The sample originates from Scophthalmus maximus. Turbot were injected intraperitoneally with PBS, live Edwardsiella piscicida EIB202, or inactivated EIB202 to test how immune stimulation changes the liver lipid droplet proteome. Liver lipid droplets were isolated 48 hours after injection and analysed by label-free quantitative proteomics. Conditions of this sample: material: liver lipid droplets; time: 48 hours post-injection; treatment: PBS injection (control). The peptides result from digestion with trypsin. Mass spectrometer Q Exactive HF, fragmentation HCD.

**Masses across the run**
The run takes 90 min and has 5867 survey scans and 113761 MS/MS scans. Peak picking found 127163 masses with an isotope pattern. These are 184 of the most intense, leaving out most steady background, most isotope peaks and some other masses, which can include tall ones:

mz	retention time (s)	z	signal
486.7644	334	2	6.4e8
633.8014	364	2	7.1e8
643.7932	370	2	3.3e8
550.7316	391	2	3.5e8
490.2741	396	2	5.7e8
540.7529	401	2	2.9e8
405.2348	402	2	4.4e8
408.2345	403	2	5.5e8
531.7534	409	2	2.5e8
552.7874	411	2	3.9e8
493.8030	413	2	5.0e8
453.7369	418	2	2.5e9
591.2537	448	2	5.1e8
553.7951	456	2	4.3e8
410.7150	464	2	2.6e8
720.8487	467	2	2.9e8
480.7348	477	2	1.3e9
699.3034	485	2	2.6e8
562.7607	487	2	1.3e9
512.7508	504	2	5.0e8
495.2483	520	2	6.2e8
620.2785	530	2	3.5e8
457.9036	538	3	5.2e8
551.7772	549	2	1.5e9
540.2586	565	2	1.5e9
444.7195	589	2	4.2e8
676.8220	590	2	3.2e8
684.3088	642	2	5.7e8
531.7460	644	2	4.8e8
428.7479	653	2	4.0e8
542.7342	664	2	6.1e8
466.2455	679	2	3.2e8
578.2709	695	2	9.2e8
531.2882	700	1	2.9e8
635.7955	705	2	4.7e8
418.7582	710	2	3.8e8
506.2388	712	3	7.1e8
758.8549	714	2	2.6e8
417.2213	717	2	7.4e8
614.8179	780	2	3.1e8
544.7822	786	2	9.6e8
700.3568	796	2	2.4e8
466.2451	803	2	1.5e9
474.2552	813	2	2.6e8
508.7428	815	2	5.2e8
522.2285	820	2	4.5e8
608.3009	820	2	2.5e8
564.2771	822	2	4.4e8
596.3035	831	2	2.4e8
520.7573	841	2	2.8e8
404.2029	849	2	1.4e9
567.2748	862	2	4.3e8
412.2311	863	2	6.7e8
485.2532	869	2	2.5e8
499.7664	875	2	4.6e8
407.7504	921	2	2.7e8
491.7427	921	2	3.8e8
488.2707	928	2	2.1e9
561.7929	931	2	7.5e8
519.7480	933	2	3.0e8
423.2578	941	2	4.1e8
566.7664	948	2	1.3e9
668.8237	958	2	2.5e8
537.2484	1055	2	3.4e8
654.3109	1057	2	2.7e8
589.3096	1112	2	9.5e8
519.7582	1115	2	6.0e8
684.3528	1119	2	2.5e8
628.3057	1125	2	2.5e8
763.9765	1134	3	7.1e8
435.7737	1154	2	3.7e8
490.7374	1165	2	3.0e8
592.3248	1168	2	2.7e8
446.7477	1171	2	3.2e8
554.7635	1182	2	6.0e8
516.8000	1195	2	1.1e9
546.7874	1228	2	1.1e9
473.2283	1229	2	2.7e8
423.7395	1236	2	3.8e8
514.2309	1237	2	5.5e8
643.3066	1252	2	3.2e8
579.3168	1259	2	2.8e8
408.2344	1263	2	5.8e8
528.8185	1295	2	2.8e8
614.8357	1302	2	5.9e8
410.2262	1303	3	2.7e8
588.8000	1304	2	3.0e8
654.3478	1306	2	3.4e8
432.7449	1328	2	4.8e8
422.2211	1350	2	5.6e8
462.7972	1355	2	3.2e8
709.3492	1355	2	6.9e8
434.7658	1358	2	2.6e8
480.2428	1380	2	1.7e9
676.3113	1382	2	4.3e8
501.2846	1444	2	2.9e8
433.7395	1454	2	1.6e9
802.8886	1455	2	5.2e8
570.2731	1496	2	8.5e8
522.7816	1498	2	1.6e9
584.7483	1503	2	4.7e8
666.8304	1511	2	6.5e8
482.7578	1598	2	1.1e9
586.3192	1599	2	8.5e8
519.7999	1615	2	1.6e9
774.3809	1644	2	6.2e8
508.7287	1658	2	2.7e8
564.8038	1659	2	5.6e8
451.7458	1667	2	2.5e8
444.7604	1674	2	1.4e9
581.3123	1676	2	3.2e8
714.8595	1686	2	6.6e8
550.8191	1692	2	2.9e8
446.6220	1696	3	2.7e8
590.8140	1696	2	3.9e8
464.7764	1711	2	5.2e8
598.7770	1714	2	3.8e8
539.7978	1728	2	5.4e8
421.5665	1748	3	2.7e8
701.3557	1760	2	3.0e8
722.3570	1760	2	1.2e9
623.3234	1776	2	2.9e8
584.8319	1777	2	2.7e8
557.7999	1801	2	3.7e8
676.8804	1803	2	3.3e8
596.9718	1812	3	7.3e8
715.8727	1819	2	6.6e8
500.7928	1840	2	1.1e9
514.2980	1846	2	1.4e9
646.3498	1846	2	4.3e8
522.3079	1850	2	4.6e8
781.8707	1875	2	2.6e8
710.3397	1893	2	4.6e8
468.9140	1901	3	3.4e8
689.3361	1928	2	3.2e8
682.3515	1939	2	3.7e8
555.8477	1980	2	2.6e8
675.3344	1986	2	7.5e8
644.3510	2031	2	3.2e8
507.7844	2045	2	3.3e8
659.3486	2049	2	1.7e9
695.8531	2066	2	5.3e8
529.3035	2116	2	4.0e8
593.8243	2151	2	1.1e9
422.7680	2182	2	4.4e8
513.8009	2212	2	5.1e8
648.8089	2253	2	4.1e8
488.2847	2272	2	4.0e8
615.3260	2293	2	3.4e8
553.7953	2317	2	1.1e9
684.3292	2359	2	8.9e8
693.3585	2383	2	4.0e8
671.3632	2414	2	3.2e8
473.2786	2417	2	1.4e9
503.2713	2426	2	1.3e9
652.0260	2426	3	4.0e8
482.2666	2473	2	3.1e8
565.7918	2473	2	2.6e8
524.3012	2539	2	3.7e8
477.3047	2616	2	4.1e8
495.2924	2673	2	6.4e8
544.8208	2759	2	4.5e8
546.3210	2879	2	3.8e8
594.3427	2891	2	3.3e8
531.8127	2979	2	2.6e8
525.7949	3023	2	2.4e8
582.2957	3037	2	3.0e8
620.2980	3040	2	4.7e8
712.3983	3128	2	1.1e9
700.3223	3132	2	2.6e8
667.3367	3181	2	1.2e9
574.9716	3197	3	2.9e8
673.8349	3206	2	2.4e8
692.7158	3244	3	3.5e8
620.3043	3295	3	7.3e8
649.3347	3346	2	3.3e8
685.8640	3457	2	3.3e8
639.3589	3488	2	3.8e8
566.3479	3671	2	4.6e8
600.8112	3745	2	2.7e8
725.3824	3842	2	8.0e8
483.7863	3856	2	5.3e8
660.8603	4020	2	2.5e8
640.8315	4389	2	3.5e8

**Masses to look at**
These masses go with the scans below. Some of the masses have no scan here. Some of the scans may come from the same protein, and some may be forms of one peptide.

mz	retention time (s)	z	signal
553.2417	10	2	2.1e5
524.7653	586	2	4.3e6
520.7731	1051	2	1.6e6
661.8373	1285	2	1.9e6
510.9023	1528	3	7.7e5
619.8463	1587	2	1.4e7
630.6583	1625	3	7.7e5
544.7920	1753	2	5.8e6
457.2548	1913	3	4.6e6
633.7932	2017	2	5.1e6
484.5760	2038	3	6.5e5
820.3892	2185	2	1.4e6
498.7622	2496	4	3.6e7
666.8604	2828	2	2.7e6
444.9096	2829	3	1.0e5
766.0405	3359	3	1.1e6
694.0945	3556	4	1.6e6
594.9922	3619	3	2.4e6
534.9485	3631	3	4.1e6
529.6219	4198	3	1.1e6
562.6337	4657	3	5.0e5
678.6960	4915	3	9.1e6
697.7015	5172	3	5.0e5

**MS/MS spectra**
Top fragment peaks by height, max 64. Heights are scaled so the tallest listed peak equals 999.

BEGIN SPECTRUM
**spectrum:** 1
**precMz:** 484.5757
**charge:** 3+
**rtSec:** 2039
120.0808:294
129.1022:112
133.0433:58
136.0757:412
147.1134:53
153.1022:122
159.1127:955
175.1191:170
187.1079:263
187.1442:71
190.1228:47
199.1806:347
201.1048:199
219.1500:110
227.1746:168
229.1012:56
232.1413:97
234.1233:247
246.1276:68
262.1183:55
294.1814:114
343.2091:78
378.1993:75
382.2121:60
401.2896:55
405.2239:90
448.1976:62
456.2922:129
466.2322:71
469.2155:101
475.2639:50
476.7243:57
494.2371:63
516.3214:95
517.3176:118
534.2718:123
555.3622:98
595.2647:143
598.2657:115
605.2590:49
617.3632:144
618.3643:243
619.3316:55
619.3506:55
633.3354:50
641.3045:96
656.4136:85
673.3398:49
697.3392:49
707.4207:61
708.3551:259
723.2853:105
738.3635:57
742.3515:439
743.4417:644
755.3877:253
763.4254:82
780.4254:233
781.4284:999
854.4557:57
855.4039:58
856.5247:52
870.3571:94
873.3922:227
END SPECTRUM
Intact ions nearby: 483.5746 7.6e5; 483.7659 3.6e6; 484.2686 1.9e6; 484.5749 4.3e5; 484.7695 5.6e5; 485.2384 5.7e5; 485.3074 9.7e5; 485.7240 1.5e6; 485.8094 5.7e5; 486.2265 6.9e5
Suggested sequence: C[Carbamidomethyl]LRPLDVEFM[Oxidation]R (0.60); or something unlisted (0.40)
From: Putative septin-9-like (SMAX5B_007513, A0A2U9BQC4), if the peptide is right
Interpreted peaks:
175.12,y1
598.27,y4
697.34,y5
755.39,b6
378.20,b6(2+)
854.46,b7
405.22,y3-CH4SO
633.34,y5-CH4SO
738.36,b6-NH3
133.04,a1
246.13,a2
120.08,imm. F

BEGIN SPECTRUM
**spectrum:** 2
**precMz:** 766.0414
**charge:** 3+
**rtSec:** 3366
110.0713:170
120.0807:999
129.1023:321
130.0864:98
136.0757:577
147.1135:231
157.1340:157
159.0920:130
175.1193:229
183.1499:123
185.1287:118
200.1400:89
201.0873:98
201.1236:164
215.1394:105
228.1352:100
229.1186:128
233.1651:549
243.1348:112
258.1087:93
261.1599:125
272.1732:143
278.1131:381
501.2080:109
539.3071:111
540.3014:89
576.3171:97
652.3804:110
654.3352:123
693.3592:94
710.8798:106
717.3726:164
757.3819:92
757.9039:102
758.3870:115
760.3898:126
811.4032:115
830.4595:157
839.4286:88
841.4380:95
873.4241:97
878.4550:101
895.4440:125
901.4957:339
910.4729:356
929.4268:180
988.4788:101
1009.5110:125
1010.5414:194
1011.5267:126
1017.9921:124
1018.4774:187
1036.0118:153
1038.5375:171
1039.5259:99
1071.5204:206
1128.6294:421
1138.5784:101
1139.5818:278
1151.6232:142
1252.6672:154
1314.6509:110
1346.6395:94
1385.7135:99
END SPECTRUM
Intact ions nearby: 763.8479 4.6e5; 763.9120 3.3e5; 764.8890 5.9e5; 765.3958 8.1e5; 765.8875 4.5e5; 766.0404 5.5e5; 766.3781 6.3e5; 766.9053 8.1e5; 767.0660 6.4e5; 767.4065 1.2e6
Suggested sequence: FINDQYEAYLQEEIHINR selected as M+1 (0.95)
From: Putative septin-9-like (SMAX5B_007513, A0A2U9BQC4)
Interpreted peaks:
175.12,y1
539.31,y4
652.38,y5
910.47,y7
1038.54,y8
1151.62,y9
576.32,y9(2+)
1385.71,y11
693.36,y11(2+)
839.43,y13(2+)
1017.99,y16(2+)
261.16,b2
233.17,a2
110.07,imm. H
120.08,imm. F
136.08,imm. Y

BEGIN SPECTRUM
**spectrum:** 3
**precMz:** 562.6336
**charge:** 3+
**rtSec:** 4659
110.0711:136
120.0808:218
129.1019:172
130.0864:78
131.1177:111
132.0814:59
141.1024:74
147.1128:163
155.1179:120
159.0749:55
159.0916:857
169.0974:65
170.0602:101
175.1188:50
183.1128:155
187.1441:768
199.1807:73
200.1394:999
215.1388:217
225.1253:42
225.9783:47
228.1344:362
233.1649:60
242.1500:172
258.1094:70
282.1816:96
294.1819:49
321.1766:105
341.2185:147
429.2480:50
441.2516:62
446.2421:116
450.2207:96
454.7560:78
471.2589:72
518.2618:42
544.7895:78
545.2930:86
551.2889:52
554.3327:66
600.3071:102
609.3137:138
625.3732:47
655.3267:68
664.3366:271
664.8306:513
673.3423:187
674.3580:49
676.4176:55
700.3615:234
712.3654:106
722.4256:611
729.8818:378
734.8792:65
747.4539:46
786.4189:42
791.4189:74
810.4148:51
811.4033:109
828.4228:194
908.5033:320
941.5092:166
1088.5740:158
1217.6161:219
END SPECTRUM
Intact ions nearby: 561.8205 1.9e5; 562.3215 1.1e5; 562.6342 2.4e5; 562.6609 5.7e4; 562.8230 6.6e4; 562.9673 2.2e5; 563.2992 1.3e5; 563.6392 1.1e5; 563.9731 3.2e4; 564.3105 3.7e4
Suggested sequence: NLLQEFIQHIESSK (0.99)
From: DDRGK domain-containing protein 1 (LOC118298976, A0A2U9AVX4)
Interpreted peaks:
147.11,y1
321.18,y3
450.22,y4
700.36,y6
828.42,y7
941.51,y8
471.26,y8(2+)
1088.57,y9
544.79,y9(2+)
1217.62,y10
609.31,y10(2+)
673.34,y11(2+)
729.88,y12(2+)
786.42,y13(2+)
228.13,b2
341.22,b3
129.10,y1-H2O
130.09,y1-NH3
545.29,y5-H2O
810.41,y7-H2O
811.40,y7-NH3
600.31,y10-H2O(2+)
664.34,y11-H2O(2+)
664.83,y11-NH3(2+)
674.36,b11-H2O(2+)
200.14,a2
242.15,internal-LQ
258.11,internal-QE
518.26,internal-LQEF
110.07,imm. H
120.08,imm. F
Probably co-isolated: TLWPALFFK/2 at m/z 561.82, with b2 215.14, y2 294.18, y3 441.25, y4 554.33, y5 625.37, y6 722.43, y7 908.50

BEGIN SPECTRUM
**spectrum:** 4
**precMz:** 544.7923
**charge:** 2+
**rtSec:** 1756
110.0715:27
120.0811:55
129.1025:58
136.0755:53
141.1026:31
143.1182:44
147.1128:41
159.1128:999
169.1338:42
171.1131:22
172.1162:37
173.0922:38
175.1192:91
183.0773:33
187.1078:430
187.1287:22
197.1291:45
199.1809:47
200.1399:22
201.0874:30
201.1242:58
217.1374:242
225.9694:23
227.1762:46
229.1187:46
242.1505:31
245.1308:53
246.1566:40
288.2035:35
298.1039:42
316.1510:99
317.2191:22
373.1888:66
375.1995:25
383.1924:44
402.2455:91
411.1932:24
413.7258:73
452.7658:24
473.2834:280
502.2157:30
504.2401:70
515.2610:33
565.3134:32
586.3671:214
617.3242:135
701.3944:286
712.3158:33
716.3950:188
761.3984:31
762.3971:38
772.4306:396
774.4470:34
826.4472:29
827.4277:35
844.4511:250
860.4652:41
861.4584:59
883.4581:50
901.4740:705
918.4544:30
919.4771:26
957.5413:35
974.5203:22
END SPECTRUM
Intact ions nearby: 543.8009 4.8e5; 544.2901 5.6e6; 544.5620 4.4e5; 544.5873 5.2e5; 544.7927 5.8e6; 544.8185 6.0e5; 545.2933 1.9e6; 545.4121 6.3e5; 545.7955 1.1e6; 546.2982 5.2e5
Suggested sequence: MLQVIEEAR (0.99)
From: imidazolonepropionase (F2P81_018985, A0A6A4SDL4)
Interpreted peaks:
175.12,y1
246.16,y2
375.20,y3
504.24,y4
617.32,y5
716.40,y6
844.45,y7
957.54,y8
245.13,b2
373.19,b3
826.45,y7-H2O
827.43,y7-NH3
413.73,y7-H2O(2+)
217.14,a2

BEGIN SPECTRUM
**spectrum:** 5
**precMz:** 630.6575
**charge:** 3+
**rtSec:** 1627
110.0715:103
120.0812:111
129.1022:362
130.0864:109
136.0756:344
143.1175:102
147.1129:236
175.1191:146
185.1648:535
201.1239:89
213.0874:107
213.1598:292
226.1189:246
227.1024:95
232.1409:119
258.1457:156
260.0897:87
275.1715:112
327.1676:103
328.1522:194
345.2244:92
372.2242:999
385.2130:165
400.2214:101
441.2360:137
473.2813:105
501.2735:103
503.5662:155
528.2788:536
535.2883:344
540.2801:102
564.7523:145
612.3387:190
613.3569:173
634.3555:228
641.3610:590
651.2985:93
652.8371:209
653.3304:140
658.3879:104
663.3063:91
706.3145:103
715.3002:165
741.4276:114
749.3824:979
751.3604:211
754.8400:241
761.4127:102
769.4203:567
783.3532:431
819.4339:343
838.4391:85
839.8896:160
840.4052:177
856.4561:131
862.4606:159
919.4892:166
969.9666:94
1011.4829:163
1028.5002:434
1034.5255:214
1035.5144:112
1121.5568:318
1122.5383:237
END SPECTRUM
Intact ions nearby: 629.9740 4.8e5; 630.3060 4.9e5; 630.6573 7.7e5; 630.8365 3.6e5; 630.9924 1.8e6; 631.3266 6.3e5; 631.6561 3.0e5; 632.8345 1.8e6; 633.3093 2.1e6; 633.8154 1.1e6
Suggested sequence: IREELQSN[Deamidated]GIDVYPQK (0.99)
From: a variant or close relative of Putative septin-9-like (SMAX5B_007513, A0A2U9BQC4)
Interpreted peaks:
147.11,y1
275.17,y2
372.22,y3
535.29,y4
634.36,y5
749.38,y6
862.46,y7
919.49,y8
1121.56,y10
528.28,b4
641.36,b5
769.42,b6
385.21,b6(2+)
856.46,b7
1028.50,b9
129.10,y1-H2O
130.09,y1-NH3
258.15,y2-NH3
838.44,b7-H2O
1011.48,b9-NH3
751.36,b13-NH3(2+)
741.43,a6
226.12,internal-PQ
260.09,internal-SN[Deamidated]G
136.08,imm. Y

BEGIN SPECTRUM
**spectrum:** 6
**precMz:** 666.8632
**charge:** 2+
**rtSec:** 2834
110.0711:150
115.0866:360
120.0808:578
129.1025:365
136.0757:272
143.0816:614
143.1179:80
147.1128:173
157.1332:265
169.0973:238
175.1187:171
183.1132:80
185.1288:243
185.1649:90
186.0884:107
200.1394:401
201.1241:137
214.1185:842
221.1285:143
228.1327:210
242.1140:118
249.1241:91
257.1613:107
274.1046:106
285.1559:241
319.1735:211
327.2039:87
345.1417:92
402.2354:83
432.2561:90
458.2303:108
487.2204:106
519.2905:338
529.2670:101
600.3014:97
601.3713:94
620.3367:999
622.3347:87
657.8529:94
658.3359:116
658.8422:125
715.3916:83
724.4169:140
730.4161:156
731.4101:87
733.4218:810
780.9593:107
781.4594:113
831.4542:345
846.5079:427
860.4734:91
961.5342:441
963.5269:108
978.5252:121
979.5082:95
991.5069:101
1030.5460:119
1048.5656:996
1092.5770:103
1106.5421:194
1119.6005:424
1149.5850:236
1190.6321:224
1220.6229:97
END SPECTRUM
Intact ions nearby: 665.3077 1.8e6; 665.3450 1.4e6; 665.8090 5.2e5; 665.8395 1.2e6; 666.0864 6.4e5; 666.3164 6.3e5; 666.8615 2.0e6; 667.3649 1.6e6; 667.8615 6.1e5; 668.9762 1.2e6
Suggested sequence: AAAASDLLTSLSGR (0.99)
From: imidazolonepropionase (F2P81_018985, A0A6A4SDL4)
Interpreted peaks:
175.12,y1
319.17,y3
432.26,y4
519.29,y5
620.34,y6
733.42,y7
846.51,y8
961.53,y9
1048.57,y10
1119.60,y11
1190.63,y12
143.08,b2
214.12,b3
285.16,b4
487.22,b6
600.30,b7
1030.55,y10-H2O
622.33,y13-H2O(2+)
115.09,a2
257.16,a4
657.85,prec-H2O(2+)
183.11,internal-SL-H2O
201.12,internal-SL
274.10,internal-ASD
345.14,internal-AASD

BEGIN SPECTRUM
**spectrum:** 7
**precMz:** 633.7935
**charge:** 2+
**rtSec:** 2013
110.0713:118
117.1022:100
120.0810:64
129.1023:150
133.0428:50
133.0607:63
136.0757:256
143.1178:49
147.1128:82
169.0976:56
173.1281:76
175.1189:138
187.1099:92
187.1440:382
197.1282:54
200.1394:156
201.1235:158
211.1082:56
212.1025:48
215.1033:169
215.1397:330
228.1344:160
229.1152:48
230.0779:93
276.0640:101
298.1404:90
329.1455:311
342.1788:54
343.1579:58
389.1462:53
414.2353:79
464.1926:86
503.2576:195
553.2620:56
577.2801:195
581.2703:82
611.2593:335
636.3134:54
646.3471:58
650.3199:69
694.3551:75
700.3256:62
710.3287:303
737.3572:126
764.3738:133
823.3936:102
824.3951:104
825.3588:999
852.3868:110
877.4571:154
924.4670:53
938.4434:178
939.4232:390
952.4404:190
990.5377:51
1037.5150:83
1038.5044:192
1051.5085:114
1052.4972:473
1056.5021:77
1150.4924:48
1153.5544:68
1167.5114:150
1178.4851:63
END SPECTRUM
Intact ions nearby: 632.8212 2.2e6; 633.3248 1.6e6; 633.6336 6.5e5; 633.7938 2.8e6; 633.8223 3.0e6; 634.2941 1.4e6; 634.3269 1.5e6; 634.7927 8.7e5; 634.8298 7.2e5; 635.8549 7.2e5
Suggested sequence: VDNIDVFC[Carbamidomethyl]ER (0.99)
From: imidazolonepropionase (F2P81_018985, A0A6A4SDL4)
Interpreted peaks:
175.12,y1
464.19,y3
611.26,y4
710.33,y5
825.36,y6
938.44,y7
1167.51,y9
215.10,b2
329.15,b3
1150.49,y9-NH3
187.11,a2
120.08,imm. F
133.04,imm. C(cam)

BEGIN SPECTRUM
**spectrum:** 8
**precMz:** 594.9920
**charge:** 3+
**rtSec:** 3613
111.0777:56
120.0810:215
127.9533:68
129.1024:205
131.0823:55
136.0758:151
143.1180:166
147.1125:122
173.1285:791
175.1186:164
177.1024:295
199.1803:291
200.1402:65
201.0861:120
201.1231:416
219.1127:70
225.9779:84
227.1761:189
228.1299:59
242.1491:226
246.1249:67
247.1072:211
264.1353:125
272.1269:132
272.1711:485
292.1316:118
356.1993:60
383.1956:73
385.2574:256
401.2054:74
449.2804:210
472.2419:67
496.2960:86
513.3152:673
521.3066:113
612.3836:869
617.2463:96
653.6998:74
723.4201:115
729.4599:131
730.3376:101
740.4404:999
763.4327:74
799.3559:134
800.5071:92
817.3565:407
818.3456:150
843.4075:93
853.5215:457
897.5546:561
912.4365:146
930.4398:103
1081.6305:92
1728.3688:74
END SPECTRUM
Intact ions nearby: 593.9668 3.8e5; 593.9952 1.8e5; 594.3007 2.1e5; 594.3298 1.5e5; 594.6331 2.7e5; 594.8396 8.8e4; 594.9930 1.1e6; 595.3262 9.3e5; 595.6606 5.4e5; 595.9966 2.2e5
Suggested sequence: TVAEATEDILQVQLPR (0.99)
From: imidazolonepropionase (F2P81_018985, A0A6A4SDL4)
Interpreted peaks:
175.12,y1
272.17,y2
385.26,y3
513.32,y4
612.38,y5
740.44,y6
853.52,y7
1081.63,y9
201.12,b2
401.21,b4
472.24,b5
817.36,b8
930.44,b9
496.30,y4-NH3
723.42,y6-NH3
383.20,b4-H2O
799.36,b8-H2O
912.44,b9-H2O
173.13,a2
199.18,internal-IL-CO
201.09,internal-AE
227.18,internal-IL
242.15,internal-LQ

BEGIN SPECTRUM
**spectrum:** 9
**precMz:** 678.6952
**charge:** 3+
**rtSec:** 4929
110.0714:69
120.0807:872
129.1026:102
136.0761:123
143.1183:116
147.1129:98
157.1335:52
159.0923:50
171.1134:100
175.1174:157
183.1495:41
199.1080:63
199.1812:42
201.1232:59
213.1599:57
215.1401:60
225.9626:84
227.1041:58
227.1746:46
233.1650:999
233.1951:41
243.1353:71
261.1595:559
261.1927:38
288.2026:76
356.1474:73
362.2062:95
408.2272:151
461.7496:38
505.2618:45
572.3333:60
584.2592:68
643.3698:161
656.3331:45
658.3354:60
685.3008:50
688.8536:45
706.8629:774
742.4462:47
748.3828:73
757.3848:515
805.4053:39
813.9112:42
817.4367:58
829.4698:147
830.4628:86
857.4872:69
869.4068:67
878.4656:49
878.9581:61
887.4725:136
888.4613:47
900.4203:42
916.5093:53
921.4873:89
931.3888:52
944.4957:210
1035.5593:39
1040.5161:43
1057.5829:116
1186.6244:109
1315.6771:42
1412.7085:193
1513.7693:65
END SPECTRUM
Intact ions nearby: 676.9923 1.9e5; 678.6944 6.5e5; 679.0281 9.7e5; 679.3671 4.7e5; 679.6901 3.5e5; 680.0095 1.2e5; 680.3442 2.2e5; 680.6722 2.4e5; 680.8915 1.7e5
Suggested sequence: FIFITPEELDSVAHFIR (0.99)
From: DDRGK domain-containing protein 1 (LOC118298976, A0A2U9AVX4)
Interpreted peaks:
175.12,y1
288.20,y2
572.33,y4
643.37,y5
742.45,y6
829.47,y7
944.50,y8
1057.58,y9
1186.62,y10
1315.68,y11
658.34,y11(2+)
1412.71,y12
706.86,y12(2+)
1513.77,y13
757.38,y13(2+)
887.47,y15(2+)
261.16,b2
408.23,b3
748.38,y13-H2O(2+)
805.41,y14-NH3(2+)
878.47,y15-H2O(2+)
878.96,y15-NH3(2+)
921.49,b16-H2O(2+)
233.17,a2
143.12,internal-VA-CO
171.11,internal-VA
199.11,internal-TP
215.14,internal-IT
227.10,internal-PE
243.14,internal-EL
356.15,internal-PEE
362.21,internal-FIT
584.26,internal-PEELD
110.07,imm. H
120.08,imm. F

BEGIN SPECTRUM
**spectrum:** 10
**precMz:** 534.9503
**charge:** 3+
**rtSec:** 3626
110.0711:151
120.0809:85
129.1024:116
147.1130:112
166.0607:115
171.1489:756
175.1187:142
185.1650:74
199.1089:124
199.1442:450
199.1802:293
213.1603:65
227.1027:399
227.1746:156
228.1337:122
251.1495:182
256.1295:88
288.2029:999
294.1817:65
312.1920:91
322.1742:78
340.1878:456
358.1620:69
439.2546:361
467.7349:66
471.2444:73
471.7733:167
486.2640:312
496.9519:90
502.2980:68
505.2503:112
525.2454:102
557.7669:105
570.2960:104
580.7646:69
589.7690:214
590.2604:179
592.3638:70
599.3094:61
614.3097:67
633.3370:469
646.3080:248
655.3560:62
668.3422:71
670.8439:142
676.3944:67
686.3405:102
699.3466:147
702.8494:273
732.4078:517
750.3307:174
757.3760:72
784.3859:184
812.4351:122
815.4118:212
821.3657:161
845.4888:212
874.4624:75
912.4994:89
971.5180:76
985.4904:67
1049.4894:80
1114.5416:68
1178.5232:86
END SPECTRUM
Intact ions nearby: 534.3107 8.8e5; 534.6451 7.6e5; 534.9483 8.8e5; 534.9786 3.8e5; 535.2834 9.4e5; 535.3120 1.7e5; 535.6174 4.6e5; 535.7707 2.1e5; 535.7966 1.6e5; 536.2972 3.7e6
Suggested sequence: VVLLEDLASHFGM[Oxidation]R (0.99)
From: DDRGK domain-containing protein 1 (LOC118298976, A0A2U9AVX4)
Interpreted peaks:
175.12,y1
750.33,y6
821.37,y7
467.73,y8(2+)
1049.49,y9
525.25,y9(2+)
1178.52,y10
589.77,y10(2+)
646.31,y11(2+)
702.85,y12(2+)
199.14,b2
686.34,y6-CH4SO
757.38,y7-CH4SO
985.49,y9-CH4SO
557.77,y10-CH4SO(2+)
580.76,y10-H2O(2+)
614.31,y11-CH4SO(2+)
171.15,a2
358.16,internal-LED
471.24,internal-LLED
110.07,imm. H
120.08,imm. F

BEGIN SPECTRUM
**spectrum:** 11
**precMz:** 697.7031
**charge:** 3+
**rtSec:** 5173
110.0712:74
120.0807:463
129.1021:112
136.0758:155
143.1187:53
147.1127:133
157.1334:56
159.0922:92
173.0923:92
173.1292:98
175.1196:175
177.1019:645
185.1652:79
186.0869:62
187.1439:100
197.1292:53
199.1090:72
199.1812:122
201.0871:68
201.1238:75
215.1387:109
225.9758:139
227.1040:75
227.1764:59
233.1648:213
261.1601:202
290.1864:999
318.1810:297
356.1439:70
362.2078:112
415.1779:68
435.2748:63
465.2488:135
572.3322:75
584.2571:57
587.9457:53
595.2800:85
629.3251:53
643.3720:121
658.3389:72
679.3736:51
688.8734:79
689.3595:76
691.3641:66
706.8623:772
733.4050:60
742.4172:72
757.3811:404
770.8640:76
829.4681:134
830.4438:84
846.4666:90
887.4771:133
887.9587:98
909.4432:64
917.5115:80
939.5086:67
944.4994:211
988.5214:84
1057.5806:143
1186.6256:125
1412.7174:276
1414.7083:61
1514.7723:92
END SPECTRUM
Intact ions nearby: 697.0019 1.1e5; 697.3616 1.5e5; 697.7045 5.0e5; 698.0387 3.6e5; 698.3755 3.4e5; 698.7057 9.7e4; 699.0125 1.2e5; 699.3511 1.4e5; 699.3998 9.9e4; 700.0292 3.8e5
Against scan 9, this peptide measures about 57.02 Da heavier. The peaks in common include scan 9's y8, y9, y10, y11(2+), y12, y12(2+), y13(2+) and y15(2+). Moved by the same mass: scan 9's b2 to 318.18, b3 to 465.25.
Suggested sequence: [Carbamidomethyl]-FIFITPEELDSVAHFIR (0.65); or something unlisted (0.35)
From: DDRGK domain-containing protein 1 (LOC118298976, A0A2U9AVX4), if the peptide is right
Interpreted peaks:
175.12,y1
435.27,y3
572.33,y4
643.37,y5
829.47,y7
944.50,y8
1057.58,y9
1186.63,y10
658.34,y11(2+)
1412.72,y12
706.86,y12(2+)
757.38,y13(2+)
887.48,y15(2+)
318.18,b2
465.25,b3
679.37,b5
177.10,a1
290.19,a2
187.14,internal-IT-CO
197.13,internal-IT-H2O
199.11,internal-TP
215.14,internal-IT
227.10,internal-PE
233.16,internal-IF-CO
261.16,internal-IF
356.14,internal-PEE
362.21,internal-FIT
584.26,internal-PEELD
110.07,imm. H
120.08,imm. F

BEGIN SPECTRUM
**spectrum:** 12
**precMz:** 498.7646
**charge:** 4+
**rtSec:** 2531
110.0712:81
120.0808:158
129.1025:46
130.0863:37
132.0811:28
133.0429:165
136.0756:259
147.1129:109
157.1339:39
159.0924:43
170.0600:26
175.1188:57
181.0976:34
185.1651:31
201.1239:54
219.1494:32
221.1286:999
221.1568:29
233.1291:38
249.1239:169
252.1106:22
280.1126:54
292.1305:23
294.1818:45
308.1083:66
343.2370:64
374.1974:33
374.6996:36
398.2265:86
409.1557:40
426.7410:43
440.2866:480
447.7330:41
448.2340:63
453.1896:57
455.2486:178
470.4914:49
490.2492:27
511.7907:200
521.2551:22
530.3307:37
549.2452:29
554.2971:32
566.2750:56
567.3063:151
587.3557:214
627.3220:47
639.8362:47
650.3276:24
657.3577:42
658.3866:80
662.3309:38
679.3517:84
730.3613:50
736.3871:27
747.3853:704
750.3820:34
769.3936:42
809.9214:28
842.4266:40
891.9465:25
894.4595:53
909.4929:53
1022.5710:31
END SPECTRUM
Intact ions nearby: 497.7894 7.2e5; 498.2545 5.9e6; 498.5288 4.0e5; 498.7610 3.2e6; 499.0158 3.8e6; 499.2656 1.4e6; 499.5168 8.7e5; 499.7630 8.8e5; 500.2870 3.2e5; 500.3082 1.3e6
Suggested sequence: WEHLIYQLGGHQELIR (0.99)
From: imidazolonepropionase (F2P81_018985, A0A6A4SDL4)
Interpreted peaks:
175.12,y1
530.33,y4
658.39,y5
398.23,y6(2+)
426.74,y7(2+)
909.49,y8
455.25,y8(2+)
1022.57,y9
511.79,y9(2+)
657.36,y11(2+)
453.19,b3
566.28,b4
679.35,b5
842.43,b6
567.31,y10-NH3(2+)
252.11,internal-GGH
110.07,imm. H
136.08,imm. Y
159.09,imm. W
Probably co-isolated: TFC[Carbamidomethyl]FPPVK/2 at m/z 498.25, with y1 147.11, b2 249.12, y3 343.24, b3 409.16, y4 440.29, y5 587.36, y6 747.39, y7 894.46

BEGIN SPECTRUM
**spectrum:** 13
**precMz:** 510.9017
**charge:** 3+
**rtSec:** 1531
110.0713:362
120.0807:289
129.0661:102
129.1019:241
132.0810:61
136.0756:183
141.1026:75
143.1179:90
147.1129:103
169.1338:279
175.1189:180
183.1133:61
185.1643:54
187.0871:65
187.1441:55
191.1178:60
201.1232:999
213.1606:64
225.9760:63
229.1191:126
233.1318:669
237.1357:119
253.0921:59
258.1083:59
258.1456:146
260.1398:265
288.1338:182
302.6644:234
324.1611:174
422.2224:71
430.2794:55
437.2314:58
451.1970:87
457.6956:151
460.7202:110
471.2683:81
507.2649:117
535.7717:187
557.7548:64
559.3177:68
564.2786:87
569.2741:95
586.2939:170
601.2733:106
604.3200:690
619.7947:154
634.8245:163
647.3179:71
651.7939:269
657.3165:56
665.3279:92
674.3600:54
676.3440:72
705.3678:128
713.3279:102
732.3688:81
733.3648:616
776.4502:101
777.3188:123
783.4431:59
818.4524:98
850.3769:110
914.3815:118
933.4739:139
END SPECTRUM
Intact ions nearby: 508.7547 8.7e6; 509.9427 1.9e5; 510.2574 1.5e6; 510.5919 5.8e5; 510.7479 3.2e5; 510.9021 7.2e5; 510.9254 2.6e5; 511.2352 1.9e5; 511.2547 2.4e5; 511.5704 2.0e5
Suggested sequence: DITSSIHYEM[Oxidation]YR (0.99)
From: a variant or close relative of Putative septin-9-like (SMAX5B_007513, A0A2U9BQC4)
Interpreted peaks:
175.12,y1
777.32,y5
914.38,y6
457.70,y6(2+)
557.75,y8(2+)
601.27,y9(2+)
651.79,y10(2+)
229.12,b2
713.33,y5-CH4SO
569.27,y9-CH4SO(2+)
619.79,y10-CH4SO(2+)
201.12,a2
110.07,imm. H
136.08,imm. Y

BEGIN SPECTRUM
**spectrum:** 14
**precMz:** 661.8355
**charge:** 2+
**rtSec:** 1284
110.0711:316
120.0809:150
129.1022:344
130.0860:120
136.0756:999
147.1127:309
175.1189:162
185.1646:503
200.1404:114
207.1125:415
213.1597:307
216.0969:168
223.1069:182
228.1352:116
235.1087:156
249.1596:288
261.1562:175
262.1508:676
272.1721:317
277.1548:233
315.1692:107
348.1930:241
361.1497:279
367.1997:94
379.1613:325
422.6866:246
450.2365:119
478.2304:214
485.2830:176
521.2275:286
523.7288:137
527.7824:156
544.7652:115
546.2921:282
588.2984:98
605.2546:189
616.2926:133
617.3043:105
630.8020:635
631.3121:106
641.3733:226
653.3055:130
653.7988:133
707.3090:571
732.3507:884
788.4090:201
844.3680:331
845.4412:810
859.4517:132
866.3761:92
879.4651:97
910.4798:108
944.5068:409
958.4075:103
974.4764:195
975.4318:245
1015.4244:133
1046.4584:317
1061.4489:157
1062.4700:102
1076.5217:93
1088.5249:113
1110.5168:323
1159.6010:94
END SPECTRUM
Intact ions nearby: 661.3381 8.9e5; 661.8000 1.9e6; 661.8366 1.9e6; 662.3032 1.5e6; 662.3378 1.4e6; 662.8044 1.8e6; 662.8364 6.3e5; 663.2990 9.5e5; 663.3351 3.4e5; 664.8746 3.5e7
Suggested sequence: KRTAVGGSGC[Carbamidomethyl]SSR (0.20); or YSNILAFDHSR (0.15); or something unlisted (0.65)
The fragments do not clearly separate these candidates.
Interpreted peaks for the first candidate:
175.12,y1
262.15,y2
866.38,y9
974.48,b10
Probably co-isolated: IYAMHWGSDSR/2 at m/z 661.80, with b2 277.15, b3 348.19, y5 521.23, b5 616.29, y6 707.31, y7 844.37, b9 1061.45

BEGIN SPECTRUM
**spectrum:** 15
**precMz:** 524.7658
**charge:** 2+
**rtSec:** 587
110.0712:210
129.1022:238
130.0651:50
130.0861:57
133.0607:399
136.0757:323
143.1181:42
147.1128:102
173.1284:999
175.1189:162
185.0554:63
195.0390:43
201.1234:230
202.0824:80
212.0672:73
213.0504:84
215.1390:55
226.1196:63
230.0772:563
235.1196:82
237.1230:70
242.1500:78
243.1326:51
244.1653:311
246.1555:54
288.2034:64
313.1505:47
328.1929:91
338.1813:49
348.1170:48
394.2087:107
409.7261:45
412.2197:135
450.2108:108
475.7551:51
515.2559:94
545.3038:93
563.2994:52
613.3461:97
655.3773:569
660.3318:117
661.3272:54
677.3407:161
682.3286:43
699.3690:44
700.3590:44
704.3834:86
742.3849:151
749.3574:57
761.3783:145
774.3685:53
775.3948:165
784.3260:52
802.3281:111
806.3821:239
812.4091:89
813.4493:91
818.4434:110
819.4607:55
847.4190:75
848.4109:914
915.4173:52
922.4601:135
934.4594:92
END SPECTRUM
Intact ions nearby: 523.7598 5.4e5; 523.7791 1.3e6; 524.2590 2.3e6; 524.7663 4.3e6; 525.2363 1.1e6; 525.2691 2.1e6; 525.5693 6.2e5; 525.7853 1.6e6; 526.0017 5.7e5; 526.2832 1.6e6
Suggested sequence: LSSQADKDGK (0.25); or DNYPQSVPK selected as M+1 (0.10); or something unlisted (0.65)
The fragments do not clearly separate these candidates.
From: protein-tyrosine-phosphatase (F2P81_006347, A0A6A4T6F2), if the peptide is right
Interpreted peaks for the first candidate:
147.11,y1
761.38,y7
848.41,y8
201.12,b2
129.10,y1-H2O
130.09,y1-NH3
173.13,a2

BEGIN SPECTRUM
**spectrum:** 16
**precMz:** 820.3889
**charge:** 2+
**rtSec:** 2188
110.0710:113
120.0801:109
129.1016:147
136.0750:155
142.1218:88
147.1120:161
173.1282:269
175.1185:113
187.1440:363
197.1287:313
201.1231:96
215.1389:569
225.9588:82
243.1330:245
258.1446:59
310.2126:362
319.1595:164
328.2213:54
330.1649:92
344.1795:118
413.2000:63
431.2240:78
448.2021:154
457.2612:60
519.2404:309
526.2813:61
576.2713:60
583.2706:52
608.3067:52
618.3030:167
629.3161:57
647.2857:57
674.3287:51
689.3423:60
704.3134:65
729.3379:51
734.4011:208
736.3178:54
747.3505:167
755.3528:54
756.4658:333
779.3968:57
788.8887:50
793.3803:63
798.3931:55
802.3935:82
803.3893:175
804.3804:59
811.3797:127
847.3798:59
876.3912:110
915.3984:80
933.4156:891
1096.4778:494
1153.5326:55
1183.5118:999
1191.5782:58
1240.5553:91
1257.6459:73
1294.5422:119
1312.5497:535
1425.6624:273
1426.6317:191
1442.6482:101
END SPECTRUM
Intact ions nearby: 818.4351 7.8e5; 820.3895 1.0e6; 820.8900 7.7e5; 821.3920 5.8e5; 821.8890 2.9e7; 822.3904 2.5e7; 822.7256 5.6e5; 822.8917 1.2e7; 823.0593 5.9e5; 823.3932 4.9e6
Suggested sequence: LTLESYGEEVAEGDK (0.99)
From: N-lysine methyltransferase SETD6 (F2P81_007385, A0A6A4T5F7)
Interpreted peaks:
147.11,y1
319.16,y3
448.20,y4
519.24,y5
618.30,y6
747.35,y7
876.39,y8
933.42,y9
1096.48,y10
1183.51,y11
1312.55,y12
215.14,b2
328.22,b3
457.26,b4
129.10,y1-H2O
729.34,y7-H2O
915.40,y9-H2O
1294.54,y12-H2O
704.31,y13-H2O(2+)
197.13,b2-H2O
310.21,b3-H2O
526.28,b5-H2O
689.34,b6-H2O
187.14,a2
811.38,prec-H2O(2+)
243.13,internal-LE
330.16,internal-LES
344.18,internal-TLE
136.08,imm. Y

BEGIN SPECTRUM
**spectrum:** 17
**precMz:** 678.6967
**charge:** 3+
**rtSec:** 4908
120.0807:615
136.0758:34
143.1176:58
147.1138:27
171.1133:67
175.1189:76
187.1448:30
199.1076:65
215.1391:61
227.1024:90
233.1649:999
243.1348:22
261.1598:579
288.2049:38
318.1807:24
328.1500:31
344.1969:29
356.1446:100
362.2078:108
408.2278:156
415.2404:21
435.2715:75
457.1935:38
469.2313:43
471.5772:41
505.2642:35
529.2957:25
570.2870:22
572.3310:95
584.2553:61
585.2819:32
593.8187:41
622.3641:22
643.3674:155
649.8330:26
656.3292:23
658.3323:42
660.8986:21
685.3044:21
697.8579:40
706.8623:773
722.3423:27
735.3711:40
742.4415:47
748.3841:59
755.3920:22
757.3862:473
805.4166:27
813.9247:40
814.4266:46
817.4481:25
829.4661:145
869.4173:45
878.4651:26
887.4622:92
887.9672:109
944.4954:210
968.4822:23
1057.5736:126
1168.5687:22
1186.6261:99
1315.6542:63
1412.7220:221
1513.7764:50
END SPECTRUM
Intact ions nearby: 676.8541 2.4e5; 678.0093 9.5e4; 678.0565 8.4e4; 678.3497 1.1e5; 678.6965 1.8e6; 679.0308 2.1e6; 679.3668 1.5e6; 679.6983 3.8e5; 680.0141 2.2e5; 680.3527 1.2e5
The same precursor as scan 9 and at about the same time. The peaks in common include scan 9's y10, y11, y11(2+), y12, y12(2+), y13, y13(2+) and y15(2+).
Suggested sequence: FIFITPEELDSVAHFIR (0.99)
From: DDRGK domain-containing protein 1 (LOC118298976, A0A2U9AVX4)
Interpreted peaks:
175.12,y1
288.20,y2
435.27,y3
572.33,y4
643.37,y5
742.44,y6
829.47,y7
415.24,y7(2+)
944.50,y8
1057.57,y9
529.30,y9(2+)
1186.63,y10
593.82,y10(2+)
1315.65,y11
658.33,y11(2+)
1412.72,y12
706.86,y12(2+)
1513.78,y13
757.39,y13(2+)
813.92,y14(2+)
887.46,y15(2+)
261.16,b2
408.23,b3
622.36,b5
649.83,y11-NH3(2+)
697.86,y12-H2O(2+)
748.38,y13-H2O(2+)
805.42,y14-NH3(2+)
878.47,y15-H2O(2+)
233.16,a2
143.12,internal-VA-CO
171.11,internal-VA
187.14,internal-IT-CO
199.11,internal-TP
215.14,internal-IT
227.10,internal-PE
243.13,internal-EL
328.15,internal-TPE
344.20,internal-FIT-H2O
356.14,internal-PEE
362.21,internal-FIT
457.19,internal-TPEE
469.23,internal-PEEL
584.26,internal-PEELD
120.08,imm. F
814.43,y14(2+) iso1
887.97,y15(2+) iso1

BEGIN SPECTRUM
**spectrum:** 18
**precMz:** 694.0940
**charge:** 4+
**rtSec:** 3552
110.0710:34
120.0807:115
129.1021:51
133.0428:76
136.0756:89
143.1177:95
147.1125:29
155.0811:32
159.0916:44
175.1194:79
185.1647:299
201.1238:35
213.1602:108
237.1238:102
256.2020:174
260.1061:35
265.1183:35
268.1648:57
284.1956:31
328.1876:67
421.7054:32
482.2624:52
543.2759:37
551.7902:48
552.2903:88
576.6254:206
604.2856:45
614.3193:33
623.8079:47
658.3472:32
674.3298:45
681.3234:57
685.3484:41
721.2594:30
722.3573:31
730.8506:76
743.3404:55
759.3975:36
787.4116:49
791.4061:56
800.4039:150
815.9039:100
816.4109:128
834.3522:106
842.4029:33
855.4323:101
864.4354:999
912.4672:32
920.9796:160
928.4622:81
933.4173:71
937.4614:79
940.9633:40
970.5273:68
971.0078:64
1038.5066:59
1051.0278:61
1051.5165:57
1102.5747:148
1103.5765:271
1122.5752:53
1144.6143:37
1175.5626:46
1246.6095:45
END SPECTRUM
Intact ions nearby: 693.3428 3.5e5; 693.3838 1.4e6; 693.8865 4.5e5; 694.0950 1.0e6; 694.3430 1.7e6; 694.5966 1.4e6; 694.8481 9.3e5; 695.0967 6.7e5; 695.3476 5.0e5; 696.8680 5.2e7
Suggested sequence: VIDASGMC[Carbamidomethyl]VLPGLVDAHTHPVWAGDR (0.99)
From: imidazolonepropionase (F2P81_018985, A0A6A4SDL4)
Interpreted peaks:
175.12,y1
604.29,y5
800.40,y7
937.46,y8
1038.51,y9
1175.56,y10
1246.61,y11
623.81,y11(2+)
681.32,y12(2+)
730.85,y13(2+)
815.90,y15(2+)
864.44,y16(2+)
576.63,y16(3+)
920.98,y17(2+)
614.32,y17(3+)
213.16,b2
328.19,b3
543.28,b6
674.33,b7
834.35,b8
933.42,b9
685.35,y6-H2O
855.43,y16-H2O(2+)
912.47,y17-NH3(2+)
185.16,a2
155.08,internal-PG
260.11,internal-C[Carbamidomethyl]V
268.16,internal-LPG
482.26,internal-PGLVD
110.07,imm. H
133.04,imm. C(cam)
159.09,imm. W
816.41,y15(2+) iso1

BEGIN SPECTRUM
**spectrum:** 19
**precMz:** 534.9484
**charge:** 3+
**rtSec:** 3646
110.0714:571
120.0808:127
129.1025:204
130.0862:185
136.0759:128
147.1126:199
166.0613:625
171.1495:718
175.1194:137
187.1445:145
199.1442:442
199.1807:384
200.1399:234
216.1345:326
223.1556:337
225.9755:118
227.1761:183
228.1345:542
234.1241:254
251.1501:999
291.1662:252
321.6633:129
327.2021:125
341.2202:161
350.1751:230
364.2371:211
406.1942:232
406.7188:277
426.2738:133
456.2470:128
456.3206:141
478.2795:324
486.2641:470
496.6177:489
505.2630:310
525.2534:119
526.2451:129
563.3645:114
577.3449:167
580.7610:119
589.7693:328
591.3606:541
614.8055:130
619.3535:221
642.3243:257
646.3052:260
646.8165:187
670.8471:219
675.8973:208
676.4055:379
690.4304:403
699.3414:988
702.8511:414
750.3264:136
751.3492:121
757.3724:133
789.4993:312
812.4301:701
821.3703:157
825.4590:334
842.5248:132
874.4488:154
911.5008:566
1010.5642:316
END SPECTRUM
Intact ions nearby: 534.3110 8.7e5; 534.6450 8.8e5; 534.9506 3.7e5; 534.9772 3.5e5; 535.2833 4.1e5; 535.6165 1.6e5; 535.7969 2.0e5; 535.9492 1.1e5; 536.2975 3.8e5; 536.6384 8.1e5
Same precursor as scan 10 and at about the same time. Shared peaks include scan 10's b2, y1, y6, y7, y9(2+), y10(2+), y11(2+) and y12(2+).
Suggested sequence: VVLLEDLASHFGM[Oxidation]R (0.99)
From: DDRGK domain-containing protein 1 (LOC118298976, A0A2U9AVX4)
Interpreted peaks:
175.12,y1
526.25,y4
750.33,y6
821.37,y7
525.25,y9(2+)
589.77,y10(2+)
646.31,y11(2+)
702.85,y12(2+)
199.14,b2
757.37,y7-CH4SO
580.76,y10-H2O(2+)
670.85,y12-CH4SO(2+)
171.15,a2
110.07,imm. H
120.08,imm. F

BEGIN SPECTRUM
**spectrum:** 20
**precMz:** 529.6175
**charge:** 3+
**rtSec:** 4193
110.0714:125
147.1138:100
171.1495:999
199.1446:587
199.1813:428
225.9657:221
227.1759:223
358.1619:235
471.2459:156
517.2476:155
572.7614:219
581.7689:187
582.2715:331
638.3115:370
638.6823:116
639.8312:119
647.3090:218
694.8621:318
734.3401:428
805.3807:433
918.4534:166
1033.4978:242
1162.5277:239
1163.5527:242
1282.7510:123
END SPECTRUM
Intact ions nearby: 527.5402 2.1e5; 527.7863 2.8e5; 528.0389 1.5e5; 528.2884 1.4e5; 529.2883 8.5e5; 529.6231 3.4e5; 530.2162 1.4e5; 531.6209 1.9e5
Against scan 19, this peptide measures about 15.99 Da lighter. Shared peaks include scan 19's b2. Shifted by that mass, divided by the ion's charge: scan 19's y6 to 734.34, y7 to 805.38, y9(2+) to 517.25, y10(2+) to 581.77, y11(2+) to 638.31.
Suggested sequence: VVLLEDLASHFGMR (0.99)
From: DDRGK domain-containing protein 1 (LOC118298976, A0A2U9AVX4)
Interpreted peaks:
647.31,y5
734.34,y6
805.38,y7
918.45,y8
1033.50,y9
517.25,y9(2+)
1162.53,y10
581.77,y10(2+)
638.31,y11(2+)
694.86,y12(2+)
199.14,b2
572.76,y10-H2O(2+)
171.15,a2
199.18,internal-LL-CO
227.18,internal-LL
358.16,internal-LED
471.25,internal-LLED
110.07,imm. H

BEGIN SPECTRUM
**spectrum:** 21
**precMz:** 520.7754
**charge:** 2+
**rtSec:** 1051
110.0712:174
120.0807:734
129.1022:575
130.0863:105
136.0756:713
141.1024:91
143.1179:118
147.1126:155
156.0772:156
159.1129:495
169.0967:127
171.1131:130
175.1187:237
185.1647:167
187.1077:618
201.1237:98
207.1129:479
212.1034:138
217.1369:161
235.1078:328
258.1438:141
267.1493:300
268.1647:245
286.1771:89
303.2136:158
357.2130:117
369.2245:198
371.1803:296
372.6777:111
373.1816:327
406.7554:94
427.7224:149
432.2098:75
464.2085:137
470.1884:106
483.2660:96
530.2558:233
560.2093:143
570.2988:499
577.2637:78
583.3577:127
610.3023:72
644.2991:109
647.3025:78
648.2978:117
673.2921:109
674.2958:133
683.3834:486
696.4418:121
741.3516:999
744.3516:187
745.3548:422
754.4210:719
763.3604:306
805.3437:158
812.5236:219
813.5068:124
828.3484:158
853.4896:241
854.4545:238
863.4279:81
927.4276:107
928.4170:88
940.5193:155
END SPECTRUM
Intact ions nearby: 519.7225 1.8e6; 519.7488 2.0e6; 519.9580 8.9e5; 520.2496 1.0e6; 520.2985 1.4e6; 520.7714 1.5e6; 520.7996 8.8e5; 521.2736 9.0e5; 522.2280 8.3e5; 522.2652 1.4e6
Suggested sequence: SVLPNPEER (0.75); or something unlisted (0.25)
From: Putative septin-9-like (SMAX5B_007513, A0A2U9BQC4), if the peptide is right
Interpreted peaks:
175.12,y1
530.26,y4
644.30,y5
741.35,y6
371.18,y6(2+)
427.72,y7(2+)
187.11,b2
169.10,b2-H2O
159.11,a2
470.19,internal-NPEE

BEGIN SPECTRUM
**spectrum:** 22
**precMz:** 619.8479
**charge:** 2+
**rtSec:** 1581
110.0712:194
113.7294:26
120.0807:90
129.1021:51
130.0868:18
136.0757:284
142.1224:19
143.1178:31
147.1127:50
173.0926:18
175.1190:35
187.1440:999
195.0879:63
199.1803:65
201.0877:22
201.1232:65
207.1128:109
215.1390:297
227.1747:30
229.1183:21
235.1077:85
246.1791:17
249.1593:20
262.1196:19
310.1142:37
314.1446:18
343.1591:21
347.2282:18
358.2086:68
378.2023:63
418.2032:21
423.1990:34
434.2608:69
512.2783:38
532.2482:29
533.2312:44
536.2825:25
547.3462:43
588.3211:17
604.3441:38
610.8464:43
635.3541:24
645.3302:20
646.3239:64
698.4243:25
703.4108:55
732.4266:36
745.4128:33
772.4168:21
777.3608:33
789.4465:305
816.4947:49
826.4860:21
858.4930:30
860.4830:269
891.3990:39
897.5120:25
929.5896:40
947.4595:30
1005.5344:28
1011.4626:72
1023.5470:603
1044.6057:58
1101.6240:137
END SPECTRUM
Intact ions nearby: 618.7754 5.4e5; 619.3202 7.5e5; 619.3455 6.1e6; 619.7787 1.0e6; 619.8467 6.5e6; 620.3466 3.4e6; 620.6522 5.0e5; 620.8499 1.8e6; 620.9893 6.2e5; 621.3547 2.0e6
Suggested sequence: HGDLLVLNTTR (0.95)
From: imidazolonepropionase (F2P81_018985, A0A6A4SDL4)
Interpreted peaks:
175.12,y1
604.34,y5
703.41,y6
816.49,y7
1044.61,y9
1101.62,y10
195.09,b2
310.11,b3
423.20,b4
536.28,b5
635.35,b6
610.85,prec-H2O(2+)
110.07,imm. H
Probably co-isolated: TIYAGNALSTVK/2 at m/z 619.34, with y1 147.11, b2 215.14, y2 246.18, y3 347.23, b3 378.20, y4 434.26, y5 547.35, y7 732.43, y8 789.45, y9 860.48, y10 1023.55

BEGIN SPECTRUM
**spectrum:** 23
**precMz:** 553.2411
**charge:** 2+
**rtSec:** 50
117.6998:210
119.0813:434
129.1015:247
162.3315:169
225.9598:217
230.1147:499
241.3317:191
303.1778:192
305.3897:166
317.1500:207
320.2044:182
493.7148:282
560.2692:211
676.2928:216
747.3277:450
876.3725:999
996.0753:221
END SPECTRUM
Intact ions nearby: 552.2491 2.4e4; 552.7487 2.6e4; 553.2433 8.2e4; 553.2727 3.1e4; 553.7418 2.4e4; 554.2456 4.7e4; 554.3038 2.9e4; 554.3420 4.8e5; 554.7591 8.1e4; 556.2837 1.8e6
Suggested sequence: TQEADEEQR (0.90)
From: DDRGK domain-containing protein 1 (LOC118298976, A0A2U9AVX4)
Interpreted peaks:
303.18,y2
676.29,y5
747.33,y6
876.37,y7
230.11,b2
493.71,y8-H2O(2+)

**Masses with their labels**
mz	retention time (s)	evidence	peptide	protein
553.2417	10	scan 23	TQEADEEQR	DDRGK domain-containing protein 1 (A0A2U9AVX4)
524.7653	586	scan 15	LSSQADKDGK (only a guess)	protein-tyrosine-phosphatase (A0A6A4T6F2), if the peptide is right
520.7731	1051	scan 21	SVLPNPEER (uncertain)	Putative septin-9-like (A0A2U9BQC4), if the peptide is right
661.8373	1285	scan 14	KRTAVGGSGC[Carbamidomethyl]SSR (only a guess)	-
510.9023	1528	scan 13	DITSSIHYEM[Oxidation]YR	a variant or close relative of Putative septin-9-like (A0A2U9BQC4)
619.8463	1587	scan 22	HGDLLVLNTTR	imidazolonepropionase (A0A6A4SDL4)
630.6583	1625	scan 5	IREELQSN[Deamidated]GIDVYPQK	a variant or close relative of Putative septin-9-like (A0A2U9BQC4)
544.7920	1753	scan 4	MLQVIEEAR	imidazolonepropionase (A0A6A4SDL4)
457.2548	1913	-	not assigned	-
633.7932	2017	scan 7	VDNIDVFC[Carbamidomethyl]ER	imidazolonepropionase (A0A6A4SDL4)
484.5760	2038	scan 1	C[Carbamidomethyl]LRPLDVEFM[Oxidation]R (uncertain)	Putative septin-9-like (A0A2U9BQC4), if the peptide is right
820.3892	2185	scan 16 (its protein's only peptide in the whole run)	LTLESYGEEVAEGDK	N-lysine methyltransferase SETD6 (A0A6A4T5F7) (rests on one peptide)
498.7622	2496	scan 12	WEHLIYQLGGHQELIR	imidazolonepropionase (A0A6A4SDL4)
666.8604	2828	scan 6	AAAASDLLTSLSGR	imidazolonepropionase (A0A6A4SDL4)
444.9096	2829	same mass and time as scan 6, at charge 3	AAAASDLLTSLSGR	imidazolonepropionase (A0A6A4SDL4)
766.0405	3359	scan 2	FINDQYEAYLQEEIHINR selected as M+1	Putative septin-9-like (A0A2U9BQC4)
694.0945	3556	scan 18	VIDASGMC[Carbamidomethyl]VLPGLVDAHTHPVWAGDR	imidazolonepropionase (A0A6A4SDL4)
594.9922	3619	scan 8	TVAEATEDILQVQLPR	imidazolonepropionase (A0A6A4SDL4)
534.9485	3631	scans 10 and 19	VVLLEDLASHFGM[Oxidation]R	DDRGK domain-containing protein 1 (A0A2U9AVX4)
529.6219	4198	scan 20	VVLLEDLASHFGMR	DDRGK domain-containing protein 1 (A0A2U9AVX4)
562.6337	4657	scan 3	NLLQEFIQHIESSK	DDRGK domain-containing protein 1 (A0A2U9AVX4)
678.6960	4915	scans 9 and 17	FIFITPEELDSVAHFIR	DDRGK domain-containing protein 1 (A0A2U9AVX4)
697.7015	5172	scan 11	[Carbamidomethyl]-FIFITPEELDSVAHFIR (uncertain)	DDRGK domain-containing protein 1 (A0A2U9AVX4), if the peptide is right

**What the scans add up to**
- Scans 2, 5 and 13: 3 peptides of Putative septin-9-like (SMAX5B_007513, A0A2U9BQC4) or of its close relatives. Scans 1 and 21 may belong here too.
- Scans 3, 9, 10, 17, 19, 20 and 23: 4 peptides of DDRGK domain-containing protein 1 (LOC118298976, A0A2U9AVX4). These scans cover residues 27-35, 201-228 and 255-271 of its 298 residues. Scan 11 may belong here too.
- Scans 4, 6, 7, 8, 12, 18 and 22: 7 peptides of imidazolonepropionase (F2P81_018985, A0A6A4SDL4). These scans cover residues 145-170, 202-215, 243-251, 273-288, 300-309 and 422-448 of its 466 residues.